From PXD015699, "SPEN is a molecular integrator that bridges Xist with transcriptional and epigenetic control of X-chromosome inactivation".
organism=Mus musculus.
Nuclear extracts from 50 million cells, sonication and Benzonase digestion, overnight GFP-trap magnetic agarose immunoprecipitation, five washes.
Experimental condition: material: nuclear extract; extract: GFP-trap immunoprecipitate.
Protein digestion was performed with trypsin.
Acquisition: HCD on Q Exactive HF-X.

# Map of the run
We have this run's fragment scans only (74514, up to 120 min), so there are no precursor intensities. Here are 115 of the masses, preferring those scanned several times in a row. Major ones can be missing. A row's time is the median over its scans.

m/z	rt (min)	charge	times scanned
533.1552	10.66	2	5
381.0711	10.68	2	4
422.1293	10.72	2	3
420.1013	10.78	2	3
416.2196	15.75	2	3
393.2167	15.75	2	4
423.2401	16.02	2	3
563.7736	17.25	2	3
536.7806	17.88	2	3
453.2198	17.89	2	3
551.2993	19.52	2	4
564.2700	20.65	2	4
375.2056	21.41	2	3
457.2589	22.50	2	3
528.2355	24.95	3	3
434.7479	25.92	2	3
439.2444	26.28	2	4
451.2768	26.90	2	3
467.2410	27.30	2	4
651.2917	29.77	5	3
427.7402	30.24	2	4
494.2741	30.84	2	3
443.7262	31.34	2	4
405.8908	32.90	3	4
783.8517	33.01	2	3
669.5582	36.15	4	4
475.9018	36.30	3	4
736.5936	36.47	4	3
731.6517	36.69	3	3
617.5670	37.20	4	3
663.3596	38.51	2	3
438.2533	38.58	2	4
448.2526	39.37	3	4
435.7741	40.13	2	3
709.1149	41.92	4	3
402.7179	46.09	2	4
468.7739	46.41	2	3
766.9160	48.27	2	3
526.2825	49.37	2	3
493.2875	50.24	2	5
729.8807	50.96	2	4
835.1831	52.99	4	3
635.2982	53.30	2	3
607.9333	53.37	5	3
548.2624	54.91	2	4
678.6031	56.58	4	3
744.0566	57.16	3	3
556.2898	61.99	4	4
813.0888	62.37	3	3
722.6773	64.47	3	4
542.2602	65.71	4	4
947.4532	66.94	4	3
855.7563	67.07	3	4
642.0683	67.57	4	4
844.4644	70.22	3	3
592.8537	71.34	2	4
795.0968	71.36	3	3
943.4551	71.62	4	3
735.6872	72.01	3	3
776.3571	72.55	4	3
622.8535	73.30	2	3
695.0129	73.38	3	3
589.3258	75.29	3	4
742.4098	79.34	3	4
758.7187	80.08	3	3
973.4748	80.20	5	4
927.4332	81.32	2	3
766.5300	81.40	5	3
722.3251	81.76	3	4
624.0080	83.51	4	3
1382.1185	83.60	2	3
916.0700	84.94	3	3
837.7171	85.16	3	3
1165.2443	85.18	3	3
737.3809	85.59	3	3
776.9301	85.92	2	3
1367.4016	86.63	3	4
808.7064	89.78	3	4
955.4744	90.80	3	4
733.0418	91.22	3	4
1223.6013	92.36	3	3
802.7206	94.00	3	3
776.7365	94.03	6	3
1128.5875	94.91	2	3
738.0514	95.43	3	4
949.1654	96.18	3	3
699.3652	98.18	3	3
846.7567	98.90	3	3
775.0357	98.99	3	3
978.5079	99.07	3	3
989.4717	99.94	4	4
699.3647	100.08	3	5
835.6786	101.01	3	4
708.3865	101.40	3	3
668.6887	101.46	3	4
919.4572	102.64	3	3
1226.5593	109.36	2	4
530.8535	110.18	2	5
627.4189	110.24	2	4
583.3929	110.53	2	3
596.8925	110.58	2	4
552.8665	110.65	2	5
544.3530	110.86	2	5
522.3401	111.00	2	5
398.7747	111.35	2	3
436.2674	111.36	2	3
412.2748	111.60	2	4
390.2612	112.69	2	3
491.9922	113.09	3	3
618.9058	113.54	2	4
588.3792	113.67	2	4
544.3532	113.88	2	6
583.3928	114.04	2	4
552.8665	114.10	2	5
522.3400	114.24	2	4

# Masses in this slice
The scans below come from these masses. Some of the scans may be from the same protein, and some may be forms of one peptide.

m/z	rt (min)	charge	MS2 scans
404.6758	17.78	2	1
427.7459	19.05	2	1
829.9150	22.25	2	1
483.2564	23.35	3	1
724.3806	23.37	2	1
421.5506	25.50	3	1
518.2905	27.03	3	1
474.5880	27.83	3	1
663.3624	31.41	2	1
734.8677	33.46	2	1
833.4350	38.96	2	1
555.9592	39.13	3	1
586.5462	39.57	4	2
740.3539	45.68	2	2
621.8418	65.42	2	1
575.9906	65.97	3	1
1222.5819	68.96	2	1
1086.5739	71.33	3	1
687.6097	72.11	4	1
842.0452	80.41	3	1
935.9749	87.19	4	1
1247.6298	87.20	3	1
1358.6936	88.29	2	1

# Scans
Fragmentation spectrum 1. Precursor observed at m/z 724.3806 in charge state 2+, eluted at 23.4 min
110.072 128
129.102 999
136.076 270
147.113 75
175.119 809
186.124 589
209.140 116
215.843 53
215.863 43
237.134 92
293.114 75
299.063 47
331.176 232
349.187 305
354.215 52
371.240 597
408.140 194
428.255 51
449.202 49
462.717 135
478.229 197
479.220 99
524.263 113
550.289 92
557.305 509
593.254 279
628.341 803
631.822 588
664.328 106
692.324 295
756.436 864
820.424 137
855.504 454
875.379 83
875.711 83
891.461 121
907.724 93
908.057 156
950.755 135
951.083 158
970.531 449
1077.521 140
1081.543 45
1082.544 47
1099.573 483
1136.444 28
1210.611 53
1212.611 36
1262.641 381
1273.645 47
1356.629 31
Putative IDs: {"GKYEDVKAGEPVR": 0.99}
Protein: Nuclear receptor corepressor 1 (Ncor1, Q60974)
Peak labels:
175.119: y1
371.240: y3
557.305: y5
628.341: y6
756.436: y7
855.504: y8
428.255: y8++
970.531: y9
1099.573: y10
550.289: y10++
1262.641: y11
631.822: y11++
186.124: b2
349.187: b3
478.229: b4
593.254: b5
692.324: b6
820.424: b7
891.461: b8
1077.521: b10
1273.645: b12
354.215: y3-NH3
1082.544: y10-NH3
331.176: b3-H2O
664.328: a6
293.114: int YE
408.140: int YED
136.076: Y immonium

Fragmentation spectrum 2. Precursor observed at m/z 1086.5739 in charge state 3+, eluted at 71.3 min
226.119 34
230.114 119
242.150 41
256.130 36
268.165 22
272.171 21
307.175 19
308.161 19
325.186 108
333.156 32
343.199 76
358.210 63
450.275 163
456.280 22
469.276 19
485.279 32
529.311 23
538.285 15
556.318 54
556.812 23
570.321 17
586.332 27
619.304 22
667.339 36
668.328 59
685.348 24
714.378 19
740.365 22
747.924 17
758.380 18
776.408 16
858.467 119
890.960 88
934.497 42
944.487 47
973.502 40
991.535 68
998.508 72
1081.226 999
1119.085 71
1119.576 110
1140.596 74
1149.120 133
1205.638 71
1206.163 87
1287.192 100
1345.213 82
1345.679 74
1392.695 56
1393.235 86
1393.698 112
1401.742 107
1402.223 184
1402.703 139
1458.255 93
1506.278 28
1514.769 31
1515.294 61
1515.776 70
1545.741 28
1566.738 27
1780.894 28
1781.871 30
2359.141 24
Putative IDs: {"QTILNDYITSQQMQVNLRPDVTR(me)GLSPR": 0.35}
Protein: Nuclear receptor corepressor 1 (Ncor1, Q60974), if the peptide is right
Peak labels:
272.171: y2
529.311: y5
450.275: y8++
556.318: y10++
747.924: y13++
1149.120: y20++
1205.638: y21++
1287.192: y22++
1401.742: y24++
1458.255: y25++
230.114: b2
343.199: b3
456.280: b4
570.321: b5
685.348: b6
2359.141: b20
1393.698: b24++
1140.596: y20-NH3++
1392.695: y24-H2O++
1506.278: y26-NH3++
325.186: b3-H2O
667.339: b6-H2O
668.328: b6-NH3
944.487: b8-NH3

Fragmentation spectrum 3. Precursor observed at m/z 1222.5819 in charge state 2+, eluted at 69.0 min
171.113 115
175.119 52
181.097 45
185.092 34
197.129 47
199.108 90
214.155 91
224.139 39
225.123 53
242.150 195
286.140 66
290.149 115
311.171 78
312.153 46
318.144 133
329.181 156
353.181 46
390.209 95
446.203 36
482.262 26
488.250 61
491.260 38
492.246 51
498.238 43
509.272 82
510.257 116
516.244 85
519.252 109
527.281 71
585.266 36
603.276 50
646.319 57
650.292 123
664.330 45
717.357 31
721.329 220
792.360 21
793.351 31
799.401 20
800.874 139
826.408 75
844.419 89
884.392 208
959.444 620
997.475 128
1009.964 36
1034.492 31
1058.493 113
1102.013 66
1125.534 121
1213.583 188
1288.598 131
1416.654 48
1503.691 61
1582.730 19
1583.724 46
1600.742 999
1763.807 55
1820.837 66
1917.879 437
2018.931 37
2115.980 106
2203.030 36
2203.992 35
Putative IDs: {"QLSPTPGYPSQYQLYAMENTR": 0.99}
Protein: Nuclear receptor corepressor 1 (Ncor1, Q60974)
Peak labels:
175.119: y1
390.209: y3
519.252: y4
650.292: y5
721.329: y6
884.392: y7
997.475: y8
1125.534: y9
1288.598: y10
1416.654: y11
1503.691: y12
1600.742: y13
800.874: y13++
1763.807: y14
1820.837: y15
1917.879: y16
959.444: y16++
2018.931: y17
1009.964: y17++
2115.980: y18
1058.493: y18++
1102.013: y19++
242.150: b2
329.181: b3
527.281: b5
844.419: b8
1582.730: y13-H2O
1583.724: y13-NH3
792.360: y13-NH3++
224.139: b2-H2O
225.123: b2-NH3
311.171: b3-H2O
312.153: b3-NH3
509.272: b5-H2O
510.257: b5-NH3
664.330: b7-NH3
826.408: b8-H2O
214.155: a2
1213.583: parent-H2O++
171.113: int PT-CO
181.097: int PT-H2O
185.092: int SP
199.108: int PT
286.140: int SPT
318.144: int PGY
353.181: int PTPG
516.244: int PTPGY
717.357: int PSQYQL

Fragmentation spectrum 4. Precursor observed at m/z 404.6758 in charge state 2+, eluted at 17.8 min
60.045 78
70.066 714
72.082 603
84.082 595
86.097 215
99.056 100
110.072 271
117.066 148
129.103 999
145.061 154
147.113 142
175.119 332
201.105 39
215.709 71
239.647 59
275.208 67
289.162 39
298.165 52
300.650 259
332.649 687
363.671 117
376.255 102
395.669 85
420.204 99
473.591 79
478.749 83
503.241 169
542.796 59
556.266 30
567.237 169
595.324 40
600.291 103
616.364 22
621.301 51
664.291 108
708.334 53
Putative IDs: {"GSPM(ox)MNR": 0.95}
Protein: Nuclear receptor corepressor 1 (Ncor1, Q60974)
Peak labels:
175.119: y1
289.162: y2
420.204: y3
567.237: y4
664.291: y5
332.649: y5++
145.061: b2
503.241: y4-CH4SO
600.291: y5-CH4SO
300.650: y5-CH4SO++
117.066: a2
395.669: parent-H2O++
60.045: S immonium
70.066: P immonium

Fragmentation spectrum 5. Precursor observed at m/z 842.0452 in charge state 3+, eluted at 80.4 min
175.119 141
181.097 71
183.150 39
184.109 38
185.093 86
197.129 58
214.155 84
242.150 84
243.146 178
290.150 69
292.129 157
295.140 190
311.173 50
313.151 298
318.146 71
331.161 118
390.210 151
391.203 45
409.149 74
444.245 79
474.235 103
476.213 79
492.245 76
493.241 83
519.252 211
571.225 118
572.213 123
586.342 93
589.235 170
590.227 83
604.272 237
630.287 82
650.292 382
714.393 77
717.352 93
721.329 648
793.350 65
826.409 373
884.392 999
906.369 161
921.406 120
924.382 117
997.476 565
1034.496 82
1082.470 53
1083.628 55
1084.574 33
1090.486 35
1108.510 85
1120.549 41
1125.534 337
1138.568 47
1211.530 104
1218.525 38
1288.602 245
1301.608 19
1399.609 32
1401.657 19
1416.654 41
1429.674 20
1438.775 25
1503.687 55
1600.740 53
Relative to scan 3, this peptide measures about 79.96 Da heavier. Shared peaks include scan 3's y6, y7, y8, y9, y10, y11, y12 and y13. Shifted by that mass: scan 3's b3 to 409.149, b8 to 924.382.
Putative IDs: {"QLS(ph)PTPGYPSQYQLYAMENTR": 0.95}
Protein: Nuclear receptor corepressor 1 (Ncor1, Q60974)
Peak labels:
175.119: y1
390.210: y3
519.252: y4
650.292: y5
721.329: y6
884.392: y7
997.476: y8
1125.534: y9
1288.602: y10
1416.654: y11
1503.687: y12
1600.740: y13
242.150: b2
409.149: b3
924.382: b8
1108.510: y9-NH3
311.173: b3-H3PO4
589.235: b5-H2O
590.227: b5-NH3
826.409: b8-H3PO4
906.369: b8-H2O
1218.525: b11-H2O
1301.608: b12-H3PO4
1429.674: b13-H3PO4
214.155: a2
185.093: int PS
292.129: int QY
295.140: int PSQ-H2O
313.151: int PSQ
318.146: int PGY
476.213: int YPSQ
604.272: int PSQYQ
630.287: int PGYPSQ
717.352: int PSQYQL

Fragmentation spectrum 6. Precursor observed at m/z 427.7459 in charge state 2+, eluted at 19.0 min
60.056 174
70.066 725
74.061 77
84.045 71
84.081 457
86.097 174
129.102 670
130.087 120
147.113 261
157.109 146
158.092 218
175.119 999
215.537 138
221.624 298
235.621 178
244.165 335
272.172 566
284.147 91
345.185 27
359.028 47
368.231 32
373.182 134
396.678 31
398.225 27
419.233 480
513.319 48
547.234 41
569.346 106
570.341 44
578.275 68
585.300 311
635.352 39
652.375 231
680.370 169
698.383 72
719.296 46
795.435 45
Putative IDs: {"RESPPIR": 0.98}
Protein: Nuclear receptor corepressor 1 (Ncor1, Q60974)
Peak labels:
175.119: y1
569.346: y5
698.383: y6
373.182: b3
235.621: b4++
284.147: b5++
680.370: b6
157.109: y1-H2O
158.092: y1-NH3
368.231: y3-NH3
345.185: a3
652.375: a6
419.233: parent-NH3++
70.066: P immonium
84.045: E-H2O immonium
86.097: L/I immonium

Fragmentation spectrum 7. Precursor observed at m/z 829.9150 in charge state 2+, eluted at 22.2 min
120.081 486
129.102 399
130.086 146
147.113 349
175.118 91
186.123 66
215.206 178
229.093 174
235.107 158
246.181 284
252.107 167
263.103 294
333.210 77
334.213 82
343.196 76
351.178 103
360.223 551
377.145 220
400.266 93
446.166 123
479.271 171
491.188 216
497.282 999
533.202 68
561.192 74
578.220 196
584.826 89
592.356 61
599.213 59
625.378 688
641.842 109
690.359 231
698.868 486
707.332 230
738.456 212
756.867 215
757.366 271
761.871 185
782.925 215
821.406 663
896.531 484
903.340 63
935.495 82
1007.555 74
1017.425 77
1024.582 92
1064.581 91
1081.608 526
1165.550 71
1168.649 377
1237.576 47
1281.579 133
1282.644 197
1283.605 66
Putative IDs: {"FDNNSGQSAIKHNVK": 0.99}
Protein: Nuclear receptor corepressor 1 (Ncor1, Q60974)
Peak labels:
147.113: y1
246.181: y2
360.223: y3
497.282: y4
625.378: y5
738.456: y6
896.531: y8
1024.582: y9
1081.608: y10
1168.649: y11
584.826: y11++
641.842: y12++
698.868: y13++
263.103: b2
377.145: b3
491.188: b4
578.220: b5
707.332: b13++
756.867: b14++
129.102: y1-H2O
130.086: y1-NH3
343.196: y3-NH3
479.271: y4-H2O
1007.555: y9-NH3
1064.581: y10-NH3
690.359: y13-NH3++
561.192: b5-NH3
1017.425: b10-NH3
235.107: a2
821.406: parent-NH3++
229.093: int NN
252.107: int HN
351.178: int HNV
120.081: F immonium
757.366: b14++ M+1

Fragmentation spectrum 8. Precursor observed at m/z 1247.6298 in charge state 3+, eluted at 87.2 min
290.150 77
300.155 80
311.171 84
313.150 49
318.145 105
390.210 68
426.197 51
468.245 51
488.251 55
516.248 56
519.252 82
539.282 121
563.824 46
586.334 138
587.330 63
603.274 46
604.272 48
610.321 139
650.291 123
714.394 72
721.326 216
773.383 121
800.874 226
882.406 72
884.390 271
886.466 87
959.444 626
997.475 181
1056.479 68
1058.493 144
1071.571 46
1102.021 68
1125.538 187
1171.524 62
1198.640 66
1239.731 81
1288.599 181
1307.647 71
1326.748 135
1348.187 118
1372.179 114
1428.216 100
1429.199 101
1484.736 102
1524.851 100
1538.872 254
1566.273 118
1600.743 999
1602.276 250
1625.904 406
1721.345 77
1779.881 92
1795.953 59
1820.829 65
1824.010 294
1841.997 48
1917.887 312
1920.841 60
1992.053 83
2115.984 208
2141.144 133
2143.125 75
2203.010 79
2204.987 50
Against scan 3, this peptide measures about 1296.72 Da heavier. Shared peaks include that scan's y13, y13++, y15, y16, y16++, y18, y18++ and y19++. Shifted by that mass: that scan's b2 to 1538.872 (b14 here), b3 to 1625.904 (b15 here), b5 to 1824.010 (b17 here), b8 to 2141.144 (b20 here).
Putative IDs: {"ALDPAAAYLLQR(me)QLSPTPGYPSQYQLYAMENTR": 0.85}
Protein: Nuclear receptor corepressor 1 (Ncor1, Q60974)
Peak labels:
390.210: y3
519.252: y4
650.291: y5
721.326: y6
884.390: y7
997.475: y8
1125.538: y9
1288.599: y10
1600.743: y13
800.874: y13++
882.406: y14++
1820.829: y15
1917.887: y16
959.444: y16++
2115.984: y18
1058.493: y18++
2203.010: y19
1102.021: y19++
1307.647: y22++
1428.216: y24++
1484.736: y25++
1566.273: y26++
1721.345: y30++
300.155: b3
468.245: b5
539.282: b6
610.321: b7
773.383: b8
886.466: b9
1538.872: b14
1625.904: b15
1824.010: b17
2141.144: b20
311.171: int PAAA
313.150: int PSQ
318.145: int PGY
516.248: int PTPGY
604.272: int PSQYQ

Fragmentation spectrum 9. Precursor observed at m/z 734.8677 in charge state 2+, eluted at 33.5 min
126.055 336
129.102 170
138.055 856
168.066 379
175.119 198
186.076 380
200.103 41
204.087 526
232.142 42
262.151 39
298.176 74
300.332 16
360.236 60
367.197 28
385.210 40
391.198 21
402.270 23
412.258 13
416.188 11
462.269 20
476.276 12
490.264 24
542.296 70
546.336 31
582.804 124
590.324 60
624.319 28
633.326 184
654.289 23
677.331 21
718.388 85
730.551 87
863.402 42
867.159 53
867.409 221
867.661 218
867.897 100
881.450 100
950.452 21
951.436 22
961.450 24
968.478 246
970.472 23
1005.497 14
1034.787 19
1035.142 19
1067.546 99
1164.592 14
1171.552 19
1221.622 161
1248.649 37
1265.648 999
Putative IDs: {"TPVSYQNTISR and O-linked sugar of composition HexNAc1 (+203.079 Da), position not fixed by the fragments": 0.90}
Protein: Nuclear receptor corepressor 1 (Ncor1, Q60974)
Peak labels:
175.119: y1
262.151: y2
476.276: y4
590.324: y5
718.388: y6
881.450: y7
968.478: y8
1067.546: y9
1164.592: y10
582.804: y10++
298.176: b3
385.210: b4
367.197: b4-H2O
138.055: HexNAc fragment oxonium
168.066: HexNAc-2H2O oxonium
186.076: HexNAc-H2O oxonium
204.087: HexNAc oxonium
633.326: Y0++
1265.648: Y0

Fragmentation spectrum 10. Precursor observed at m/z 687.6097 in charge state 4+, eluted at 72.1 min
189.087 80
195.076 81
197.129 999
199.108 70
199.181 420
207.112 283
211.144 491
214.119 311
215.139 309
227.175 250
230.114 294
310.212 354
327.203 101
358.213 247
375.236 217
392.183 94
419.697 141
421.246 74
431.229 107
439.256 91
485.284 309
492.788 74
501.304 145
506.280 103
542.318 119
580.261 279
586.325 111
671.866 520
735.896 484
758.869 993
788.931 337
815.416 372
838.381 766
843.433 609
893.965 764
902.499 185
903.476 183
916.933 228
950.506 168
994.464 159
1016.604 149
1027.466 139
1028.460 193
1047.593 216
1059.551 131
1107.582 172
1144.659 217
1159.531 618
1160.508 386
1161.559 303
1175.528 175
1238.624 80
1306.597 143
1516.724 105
Putative IDs: {"QTILNDYITSQQMQVNLR(me)PDVTR": 0.30, "QTILNDYITSQQMQVNLRPD(me)VTR": 0.10}
Localization is not certain.
Protein: Nuclear receptor corepressor 1 (Ncor1, Q60974), if the peptide is right
Peak labels (top candidate):
375.236: y3
492.788: y8++
542.318: y9++
671.866: y11++
735.896: y12++
843.433: y14++
893.965: y15++
950.506: y16++
230.114: b2
439.256: b4-NH3
327.203: int VNL
392.183: int DYI

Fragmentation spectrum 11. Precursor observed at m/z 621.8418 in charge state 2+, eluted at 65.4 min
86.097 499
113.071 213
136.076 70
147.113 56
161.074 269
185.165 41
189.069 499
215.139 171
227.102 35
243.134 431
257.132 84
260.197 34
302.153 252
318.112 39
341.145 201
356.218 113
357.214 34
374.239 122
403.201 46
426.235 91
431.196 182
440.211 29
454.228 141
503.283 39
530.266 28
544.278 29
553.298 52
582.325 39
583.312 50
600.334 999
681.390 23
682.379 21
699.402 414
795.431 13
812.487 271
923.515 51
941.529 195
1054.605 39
Putative IDs: {"GMLEIVPENIK": 0.99}
Protein: Nuclear receptor corepressor 1 (Ncor1, Q60974)
Peak labels:
147.113: y1
260.197: y2
374.239: y3
503.283: y4
600.334: y5
699.402: y6
812.487: y7
941.529: y8
1054.605: y9
189.069: b2
302.153: b3
431.196: b4
544.278: b5
357.214: y3-NH3
582.325: y5-H2O
583.312: y5-NH3
681.390: y6-H2O
682.379: y6-NH3
923.515: y8-H2O
161.074: a2
403.201: a4
215.139: int LE-CO
227.102: int PE
243.134: int LE
341.145: int PEN
356.218: int LEI
440.211: int VPEN
454.228: int PENI
86.097: L/I immonium

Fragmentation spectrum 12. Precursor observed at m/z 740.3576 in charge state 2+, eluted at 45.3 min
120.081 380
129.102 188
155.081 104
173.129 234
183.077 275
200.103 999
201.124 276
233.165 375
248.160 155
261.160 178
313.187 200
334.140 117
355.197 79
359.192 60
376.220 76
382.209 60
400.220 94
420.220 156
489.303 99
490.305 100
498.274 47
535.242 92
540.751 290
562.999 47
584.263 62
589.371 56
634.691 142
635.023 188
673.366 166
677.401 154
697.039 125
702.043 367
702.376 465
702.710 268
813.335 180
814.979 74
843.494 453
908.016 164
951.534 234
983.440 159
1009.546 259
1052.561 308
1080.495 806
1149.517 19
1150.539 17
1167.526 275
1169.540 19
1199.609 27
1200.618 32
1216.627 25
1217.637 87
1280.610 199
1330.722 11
Putative IDs: {"AQLSPGLYDDSSAR": 0.99}
Protein: Nuclear receptor corepressor 1 (Ncor1, Q60974)
Peak labels:
420.220: y4
535.242: y5
813.335: y7
983.440: y9
1080.495: y10
540.751: y10++
1167.526: y11
584.263: y11++
1280.610: y12
200.103: b2
313.187: b3
400.220: b4
1149.517: y11-H2O
183.077: b2-NH3
382.209: b4-H2O
355.197: int LSPG

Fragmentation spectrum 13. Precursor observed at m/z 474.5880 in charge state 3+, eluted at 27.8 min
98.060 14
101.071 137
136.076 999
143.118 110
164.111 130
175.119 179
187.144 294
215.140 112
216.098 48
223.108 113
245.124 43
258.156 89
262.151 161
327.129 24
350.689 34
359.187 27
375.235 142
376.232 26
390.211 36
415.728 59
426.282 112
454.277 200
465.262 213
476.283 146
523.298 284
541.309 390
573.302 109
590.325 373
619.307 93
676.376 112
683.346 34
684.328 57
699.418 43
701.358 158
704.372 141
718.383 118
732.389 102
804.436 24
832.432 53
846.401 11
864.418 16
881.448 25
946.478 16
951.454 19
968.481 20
Putative IDs: {"RTPVSYQNTISR": 0.99}
Protein: Nuclear receptor corepressor 1 (Ncor1, Q60974)
Peak labels:
175.119: y1
262.151: y2
375.235: y3
476.283: y4
590.325: y5
718.383: y6
881.448: y7
968.481: y8
258.156: b2
454.277: b4
541.309: b5
704.372: b6
832.432: b7
946.478: b8
245.124: y2-NH3
573.302: y5-NH3
701.358: y6-NH3
350.689: y6-H2O++
864.418: y7-NH3
951.454: y8-NH3
523.298: b5-H2O
426.282: a4
676.376: a6
804.436: a7
187.144: int TI-CO
215.140: int TI
216.098: int NT
101.071: Q immonium
136.076: Y immonium

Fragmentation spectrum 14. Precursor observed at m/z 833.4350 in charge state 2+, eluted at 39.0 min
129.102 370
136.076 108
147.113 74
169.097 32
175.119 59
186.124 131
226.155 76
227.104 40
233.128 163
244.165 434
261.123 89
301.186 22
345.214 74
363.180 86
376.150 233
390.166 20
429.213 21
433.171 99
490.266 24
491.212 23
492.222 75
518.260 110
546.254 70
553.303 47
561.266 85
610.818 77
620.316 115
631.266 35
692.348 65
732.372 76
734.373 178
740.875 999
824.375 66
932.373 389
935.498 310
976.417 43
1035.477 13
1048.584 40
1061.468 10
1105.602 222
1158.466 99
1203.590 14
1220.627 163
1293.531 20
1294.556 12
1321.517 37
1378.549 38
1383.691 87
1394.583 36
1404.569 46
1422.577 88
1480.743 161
Putative IDs: {"GKPYDGITTIKEMGR": 0.99}
Protein: Nuclear receptor corepressor 1 (Ncor1, Q60974)
Peak labels:
175.119: y1
363.180: y3
492.222: y4
620.316: y5
935.498: y8
1048.584: y9
1105.602: y10
553.303: y10++
1220.627: y11
610.818: y11++
1383.691: y12
692.348: y12++
1480.743: y13
740.875: y13++
186.124: b2
561.266: b5
169.097: b2-NH3
429.213: b4-NH3
226.155: int KP
233.128: int PY-CO
261.123: int PY
376.150: int PYD
433.171: int PYDG
546.254: int PYDGI
136.076: Y immonium
Probably co-isolated: SREEEWDPEYTPK, charge 2, m/z 833.37; its peaks: y1 147.113, y2 244.165, y3 345.214, b5 631.266, y6 734.373, b7 932.373, y8 1035.477, b9 1158.466, b11 1422.577

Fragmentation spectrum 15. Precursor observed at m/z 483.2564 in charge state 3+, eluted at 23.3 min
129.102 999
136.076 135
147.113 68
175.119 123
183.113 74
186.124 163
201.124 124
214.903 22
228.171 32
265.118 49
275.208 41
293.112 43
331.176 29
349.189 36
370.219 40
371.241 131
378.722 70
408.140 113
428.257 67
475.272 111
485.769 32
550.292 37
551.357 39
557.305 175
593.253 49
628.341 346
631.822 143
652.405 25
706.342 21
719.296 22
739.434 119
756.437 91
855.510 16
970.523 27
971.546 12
The same neutral mass as scan 1, in a different charge state and at about the same time. The peaks in common include that scan's y5, y6, y7, y8, y8++, y9, y10++ and y11++.
Putative IDs: {"GKYEDVKAGEPVR": 0.99}
Protein: Nuclear receptor corepressor 1 (Ncor1, Q60974)
Peak labels:
175.119: y1
371.241: y3
557.305: y5
628.341: y6
756.437: y7
378.722: y7++
855.510: y8
428.257: y8++
970.523: y9
485.769: y9++
550.292: y10++
631.822: y11++
186.124: b2
349.189: b3
593.253: b5
331.176: b3-H2O
228.171: int VK
265.118: int YE-CO
293.112: int YE
408.140: int YED
136.076: Y immonium

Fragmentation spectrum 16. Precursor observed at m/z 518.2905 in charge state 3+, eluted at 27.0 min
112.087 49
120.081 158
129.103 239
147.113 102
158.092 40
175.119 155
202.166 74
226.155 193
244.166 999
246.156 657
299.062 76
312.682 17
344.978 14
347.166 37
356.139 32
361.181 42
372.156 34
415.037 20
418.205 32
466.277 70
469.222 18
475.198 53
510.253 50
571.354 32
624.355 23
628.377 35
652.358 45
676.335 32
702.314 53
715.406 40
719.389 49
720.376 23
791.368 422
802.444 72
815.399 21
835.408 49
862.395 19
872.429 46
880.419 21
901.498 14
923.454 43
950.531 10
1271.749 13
Putative IDs: {"ARHTSVVSSGPSVLR": 0.90}
Protein: Nuclear receptor corepressor 1 (Ncor1, Q60974)
Peak labels:
175.119: y1
571.354: y5
628.377: y6
715.406: y7
802.444: y8
901.498: y9
652.358: b6
158.092: y1-NH3
624.355: a6
112.087: R-NH3 immonium

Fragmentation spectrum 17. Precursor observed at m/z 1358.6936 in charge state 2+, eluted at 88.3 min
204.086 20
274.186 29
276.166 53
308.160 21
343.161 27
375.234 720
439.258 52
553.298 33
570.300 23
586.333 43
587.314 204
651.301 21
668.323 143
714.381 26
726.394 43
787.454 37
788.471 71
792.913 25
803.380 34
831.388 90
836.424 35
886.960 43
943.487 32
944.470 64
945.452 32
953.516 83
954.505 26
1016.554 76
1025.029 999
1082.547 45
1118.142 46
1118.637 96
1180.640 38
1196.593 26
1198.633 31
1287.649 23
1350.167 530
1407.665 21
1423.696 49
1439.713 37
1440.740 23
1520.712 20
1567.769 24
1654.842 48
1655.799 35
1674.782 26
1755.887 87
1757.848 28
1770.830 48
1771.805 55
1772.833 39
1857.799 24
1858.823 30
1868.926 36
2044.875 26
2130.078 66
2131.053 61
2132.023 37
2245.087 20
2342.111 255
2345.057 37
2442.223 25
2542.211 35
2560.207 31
Putative IDs: {"(pyro)-QTILNDYITSQQMQVNLRPDVTR": 0.99}
Protein: Nuclear receptor corepressor 1 (Ncor1, Q60974)
Peak labels:
276.166: y2
375.234: y3
587.314: y5
792.913: y13++
836.424: y14++
886.960: y15++
943.487: y16++
1025.029: y17++
1082.547: y18++
439.258: b4
553.298: b5
668.323: b6
831.388: b7
944.470: b8
2130.078: b18
2342.111: b20
2542.211: b22
726.394: y6-NH3
953.516: y8-NH3
1180.640: y10-NH3
1654.842: y14-NH3
1755.887: y15-NH3
308.160: b3-H2O
651.301: b6-NH3
1350.167: parent-NH3++
343.161: int LND

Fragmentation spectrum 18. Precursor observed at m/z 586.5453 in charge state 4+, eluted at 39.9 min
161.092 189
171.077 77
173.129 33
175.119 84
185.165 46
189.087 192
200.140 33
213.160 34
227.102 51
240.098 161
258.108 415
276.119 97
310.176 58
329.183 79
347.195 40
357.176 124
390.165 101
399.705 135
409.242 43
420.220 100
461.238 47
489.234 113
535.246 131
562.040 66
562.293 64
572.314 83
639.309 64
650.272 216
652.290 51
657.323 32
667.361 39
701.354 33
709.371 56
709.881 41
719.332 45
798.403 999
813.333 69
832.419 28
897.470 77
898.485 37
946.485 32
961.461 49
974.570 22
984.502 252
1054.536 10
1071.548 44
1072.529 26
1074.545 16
Against scan 12, this peptide measures about 863.45 Da heavier. Shared peaks include that scan's y4, y5 and y7.
Putative IDs: {"STLHEAPKAQLSPGLYDDSSAR": 0.90}
Protein: Nuclear receptor corepressor 1 (Ncor1, Q60974)
Peak labels:
175.119: y1
420.220: y4
535.246: y5
650.272: y6
813.333: y7
189.087: b2
639.309: b6
709.371: b14++
171.077: b2-H2O
161.092: a2
329.183: int QLS

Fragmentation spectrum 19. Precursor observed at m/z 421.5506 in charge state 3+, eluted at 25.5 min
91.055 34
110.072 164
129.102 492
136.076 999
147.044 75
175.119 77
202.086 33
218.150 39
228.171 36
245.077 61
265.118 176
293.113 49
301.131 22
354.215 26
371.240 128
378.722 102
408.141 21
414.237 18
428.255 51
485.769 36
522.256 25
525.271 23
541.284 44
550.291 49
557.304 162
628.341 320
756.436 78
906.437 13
Against scan 1, the neutral mass is about 185.12 Da lighter. Shared peaks include that scan's y1, y3, y5, y6, y7, y8++ and y10++. Shifted by that mass: scan 1's b4 to 293.113 (b2 here), b5 to 408.141 (b3 here).
Putative IDs: {"YEDVKAGEPVR": 0.99}
Protein: Nuclear receptor corepressor 1 (Ncor1, Q60974)
Peak labels:
175.119: y1
371.240: y3
557.304: y5
628.341: y6
756.436: y7
378.722: y7++
428.255: y8++
485.769: y9++
550.291: y10++
293.113: b2
408.141: b3
354.215: y3-NH3
541.284: y10-H2O++
265.118: a2
228.171: int VK
245.077: int ED
414.237: int DVKA
136.076: Y immonium

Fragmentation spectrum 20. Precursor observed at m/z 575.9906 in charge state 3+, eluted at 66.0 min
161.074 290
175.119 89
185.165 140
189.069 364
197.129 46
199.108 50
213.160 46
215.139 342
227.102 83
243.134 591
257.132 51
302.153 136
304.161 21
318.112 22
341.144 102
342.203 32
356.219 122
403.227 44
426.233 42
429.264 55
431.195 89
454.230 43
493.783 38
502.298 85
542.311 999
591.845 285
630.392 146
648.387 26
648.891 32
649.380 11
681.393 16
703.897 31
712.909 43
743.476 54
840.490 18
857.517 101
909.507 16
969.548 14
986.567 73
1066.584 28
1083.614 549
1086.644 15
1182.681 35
Against scan 11, the neutral mass is about 483.28 Da heavier. The peaks in common include scan 11's b2, b3 and b4. Shifted by that mass: that scan's y1 to 630.392 (y5 here), y2 to 743.476 (y6 here), y3 to 857.517 (y7 here), y4 to 986.567 (y8 here), y5 to 1083.614 (y9 here).
Putative IDs: {"GMLEIVPENIKVVER": 0.99}
Protein: Nuclear receptor corepressor 1 (Ncor1, Q60974)
Peak labels:
175.119: y1
304.161: y2
403.227: y3
502.298: y4
630.392: y5
743.476: y6
857.517: y7
429.264: y7++
986.567: y8
493.783: y8++
1083.614: y9
542.311: y9++
1182.681: y10
591.845: y10++
648.387: y11++
712.909: y12++
189.069: b2
302.153: b3
431.195: b4
840.490: y7-NH3
1066.584: y9-NH3
703.897: y12-H2O++
161.074: a2
185.165: int IV-CO
197.129: int VP
199.108: int PE-CO
213.160: int IV
215.139: int LE-CO
227.102: int PE
243.134: int LE
341.144: int PEN
342.203: int EIV
356.219: int LEI
454.230: int PENI
681.393: int PENIKV
648.891: y11++ M+1

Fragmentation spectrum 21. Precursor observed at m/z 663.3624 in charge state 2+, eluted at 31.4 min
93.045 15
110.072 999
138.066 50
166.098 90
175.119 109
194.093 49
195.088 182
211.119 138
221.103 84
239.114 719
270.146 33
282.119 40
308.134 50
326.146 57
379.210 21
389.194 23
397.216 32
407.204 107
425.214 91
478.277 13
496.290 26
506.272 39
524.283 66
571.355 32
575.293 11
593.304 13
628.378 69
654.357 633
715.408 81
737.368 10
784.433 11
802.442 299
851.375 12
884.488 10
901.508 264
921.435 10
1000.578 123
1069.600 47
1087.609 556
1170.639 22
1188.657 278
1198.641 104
Against scan 16, the neutral mass is about 227.14 Da lighter. Shared peaks include that scan's y1, y5, y6, y7, y8 and y9. Shifted by that mass: scan 16's b6 to 425.214 (b4 here).
Putative IDs: {"HTSVVSSGPSVLR": 0.99}
Protein: Nuclear receptor corepressor 1 (Ncor1, Q60974)
Peak labels:
175.119: y1
571.355: y5
628.378: y6
715.408: y7
802.442: y8
901.508: y9
1000.578: y10
1087.609: y11
1188.657: y12
239.114: b2
326.146: b3
425.214: b4
524.283: b5
784.433: y8-H2O
884.488: y9-NH3
1069.600: y11-H2O
1170.639: y12-H2O
221.103: b2-H2O
308.134: b3-H2O
407.204: b4-H2O
506.272: b5-H2O
593.304: b6-H2O
921.435: b10-H2O
211.119: a2
397.216: a4
496.290: a5
654.357: parent-H2O++
110.072: H immonium

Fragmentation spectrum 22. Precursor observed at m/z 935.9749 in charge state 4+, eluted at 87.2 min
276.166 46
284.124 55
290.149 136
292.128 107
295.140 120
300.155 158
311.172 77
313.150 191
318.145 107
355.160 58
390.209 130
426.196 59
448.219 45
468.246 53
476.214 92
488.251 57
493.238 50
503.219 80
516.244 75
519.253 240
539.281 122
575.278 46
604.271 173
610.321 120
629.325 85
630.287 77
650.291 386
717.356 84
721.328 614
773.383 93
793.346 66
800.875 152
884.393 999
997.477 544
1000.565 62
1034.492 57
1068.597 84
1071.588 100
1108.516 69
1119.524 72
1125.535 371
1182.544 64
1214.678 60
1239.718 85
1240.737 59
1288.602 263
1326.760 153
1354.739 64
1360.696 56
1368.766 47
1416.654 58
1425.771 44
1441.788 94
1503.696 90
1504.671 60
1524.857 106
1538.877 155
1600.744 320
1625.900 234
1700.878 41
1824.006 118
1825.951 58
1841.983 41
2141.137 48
The same neutral mass as scan 8, at another charge and at about the same time. The peaks in common include that scan's y5, y6, y7, y8, y9, y10, y13 and y13++.
Putative IDs: {"ALDPAAAYLLQR(me)QLSPTPGYPSQYQLYAMENTR": 0.80}
Protein: Nuclear receptor corepressor 1 (Ncor1, Q60974), if the peptide is right
Peak labels:
276.166: y2
390.209: y3
519.253: y4
650.291: y5
721.328: y6
884.393: y7
997.477: y8
1125.535: y9
1288.602: y10
1416.654: y11
1503.696: y12
1600.744: y13
800.875: y13++
300.155: b3
468.246: b5
539.281: b6
610.321: b7
773.383: b8
1425.771: b13
1538.877: b14
1625.900: b15
1824.006: b17
2141.137: b20
1108.516: y9-NH3
284.124: int DPA
292.128: int QY
295.140: int PSQ-H2O
311.172: int PAAA
313.150: int PSQ
318.145: int PGY
355.160: int DPAA
476.214: int YPSQ
516.244: int PTPGY
604.271: int PSQYQ
630.287: int PGYPSQ
717.356: int PSQYQL

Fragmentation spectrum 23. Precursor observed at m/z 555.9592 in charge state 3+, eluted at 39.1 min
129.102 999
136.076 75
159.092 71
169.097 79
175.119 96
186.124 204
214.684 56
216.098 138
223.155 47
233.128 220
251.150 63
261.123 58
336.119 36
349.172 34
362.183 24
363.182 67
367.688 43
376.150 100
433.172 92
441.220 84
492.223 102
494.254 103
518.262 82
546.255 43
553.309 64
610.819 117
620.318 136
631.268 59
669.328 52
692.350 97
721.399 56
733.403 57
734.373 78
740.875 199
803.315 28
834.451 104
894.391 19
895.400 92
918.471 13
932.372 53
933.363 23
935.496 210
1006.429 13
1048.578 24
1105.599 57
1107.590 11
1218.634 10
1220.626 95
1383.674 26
Same neutral mass as scan 14, at another charge and at about the same time. Shared peaks include that scan's y8, y9, y10, y10++, y11, y11++, y12++ and y13++.
Putative IDs: {"GKPYDGITTIKEMGR": 0.99}
Protein: Nuclear receptor corepressor 1 (Ncor1, Q60974)
Peak labels:
175.119: y1
363.182: y3
492.223: y4
620.318: y5
733.403: y6
834.451: y7
935.496: y8
1048.578: y9
1105.599: y10
553.309: y10++
1220.626: y11
610.819: y11++
692.350: y12++
740.875: y13++
494.254: y13+++
186.124: b2
918.471: y8-NH3
169.097: b2-NH3
336.119: int YDG
376.150: int PYD
433.172: int PYDG
546.255: int PYDGI
136.076: Y immonium

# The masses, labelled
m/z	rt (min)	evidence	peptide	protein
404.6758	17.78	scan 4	GSPM(ox)MNR	Ncor1
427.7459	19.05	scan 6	RESPPIR	Ncor1
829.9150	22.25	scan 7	FDNNSGQSAIKHNVK	Ncor1
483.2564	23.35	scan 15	GKYEDVKAGEPVR	Ncor1
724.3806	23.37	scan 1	GKYEDVKAGEPVR	Ncor1
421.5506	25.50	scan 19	YEDVKAGEPVR	Ncor1
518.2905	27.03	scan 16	ARHTSVVSSGPSVLR	Ncor1
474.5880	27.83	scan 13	RTPVSYQNTISR	Ncor1
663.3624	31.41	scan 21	HTSVVSSGPSVLR	Ncor1
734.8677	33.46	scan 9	TPVSYQNTISR, carrying O-linked sugar of composition HexNAc1 (+203.079 Da) at an undetermined site	Ncor1
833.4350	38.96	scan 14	GKPYDGITTIKEMGR	Ncor1
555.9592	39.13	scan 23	GKPYDGITTIKEMGR	Ncor1
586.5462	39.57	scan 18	STLHEAPKAQLSPGLYDDSSAR	Ncor1
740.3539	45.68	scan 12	AQLSPGLYDDSSAR	Ncor1
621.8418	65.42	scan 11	GMLEIVPENIK	Ncor1
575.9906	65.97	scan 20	GMLEIVPENIKVVER	Ncor1
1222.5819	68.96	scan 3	QLSPTPGYPSQYQLYAMENTR	Ncor1
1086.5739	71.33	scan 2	QTILNDYITSQQMQVNLRPDVTR(me)GLSPR (only a guess)	Ncor1, if the peptide is right
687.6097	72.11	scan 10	QTILNDYITSQQMQVNLR(me)PDVTR (only a guess)	Ncor1, if the peptide is right
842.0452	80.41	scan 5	QLS(ph)PTPGYPSQYQLYAMENTR	Ncor1
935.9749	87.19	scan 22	ALDPAAAYLLQR(me)QLSPTPGYPSQYQLYAMENTR (uncertain)	Ncor1, if the peptide is right
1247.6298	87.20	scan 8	ALDPAAAYLLQR(me)QLSPTPGYPSQYQLYAMENTR	Ncor1
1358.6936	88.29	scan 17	(pyro)-QTILNDYITSQQMQVNLRPDVTR	Ncor1

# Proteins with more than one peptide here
- Scans 1, 3, 4, 5, 6, 7, 8, 9, 11, 12, 13, 14, 15, 16, 17, 18, 19, 20, 21 and 23: 17 peptides of Nuclear receptor corepressor 1 (Ncor1, Q60974). These scans cover residues 1331-1337, 1346-1360, 1401-1415, 1427-1510 and 1584-1639 of its 2453 residues. Scans 2, 10 and 22 may belong here too.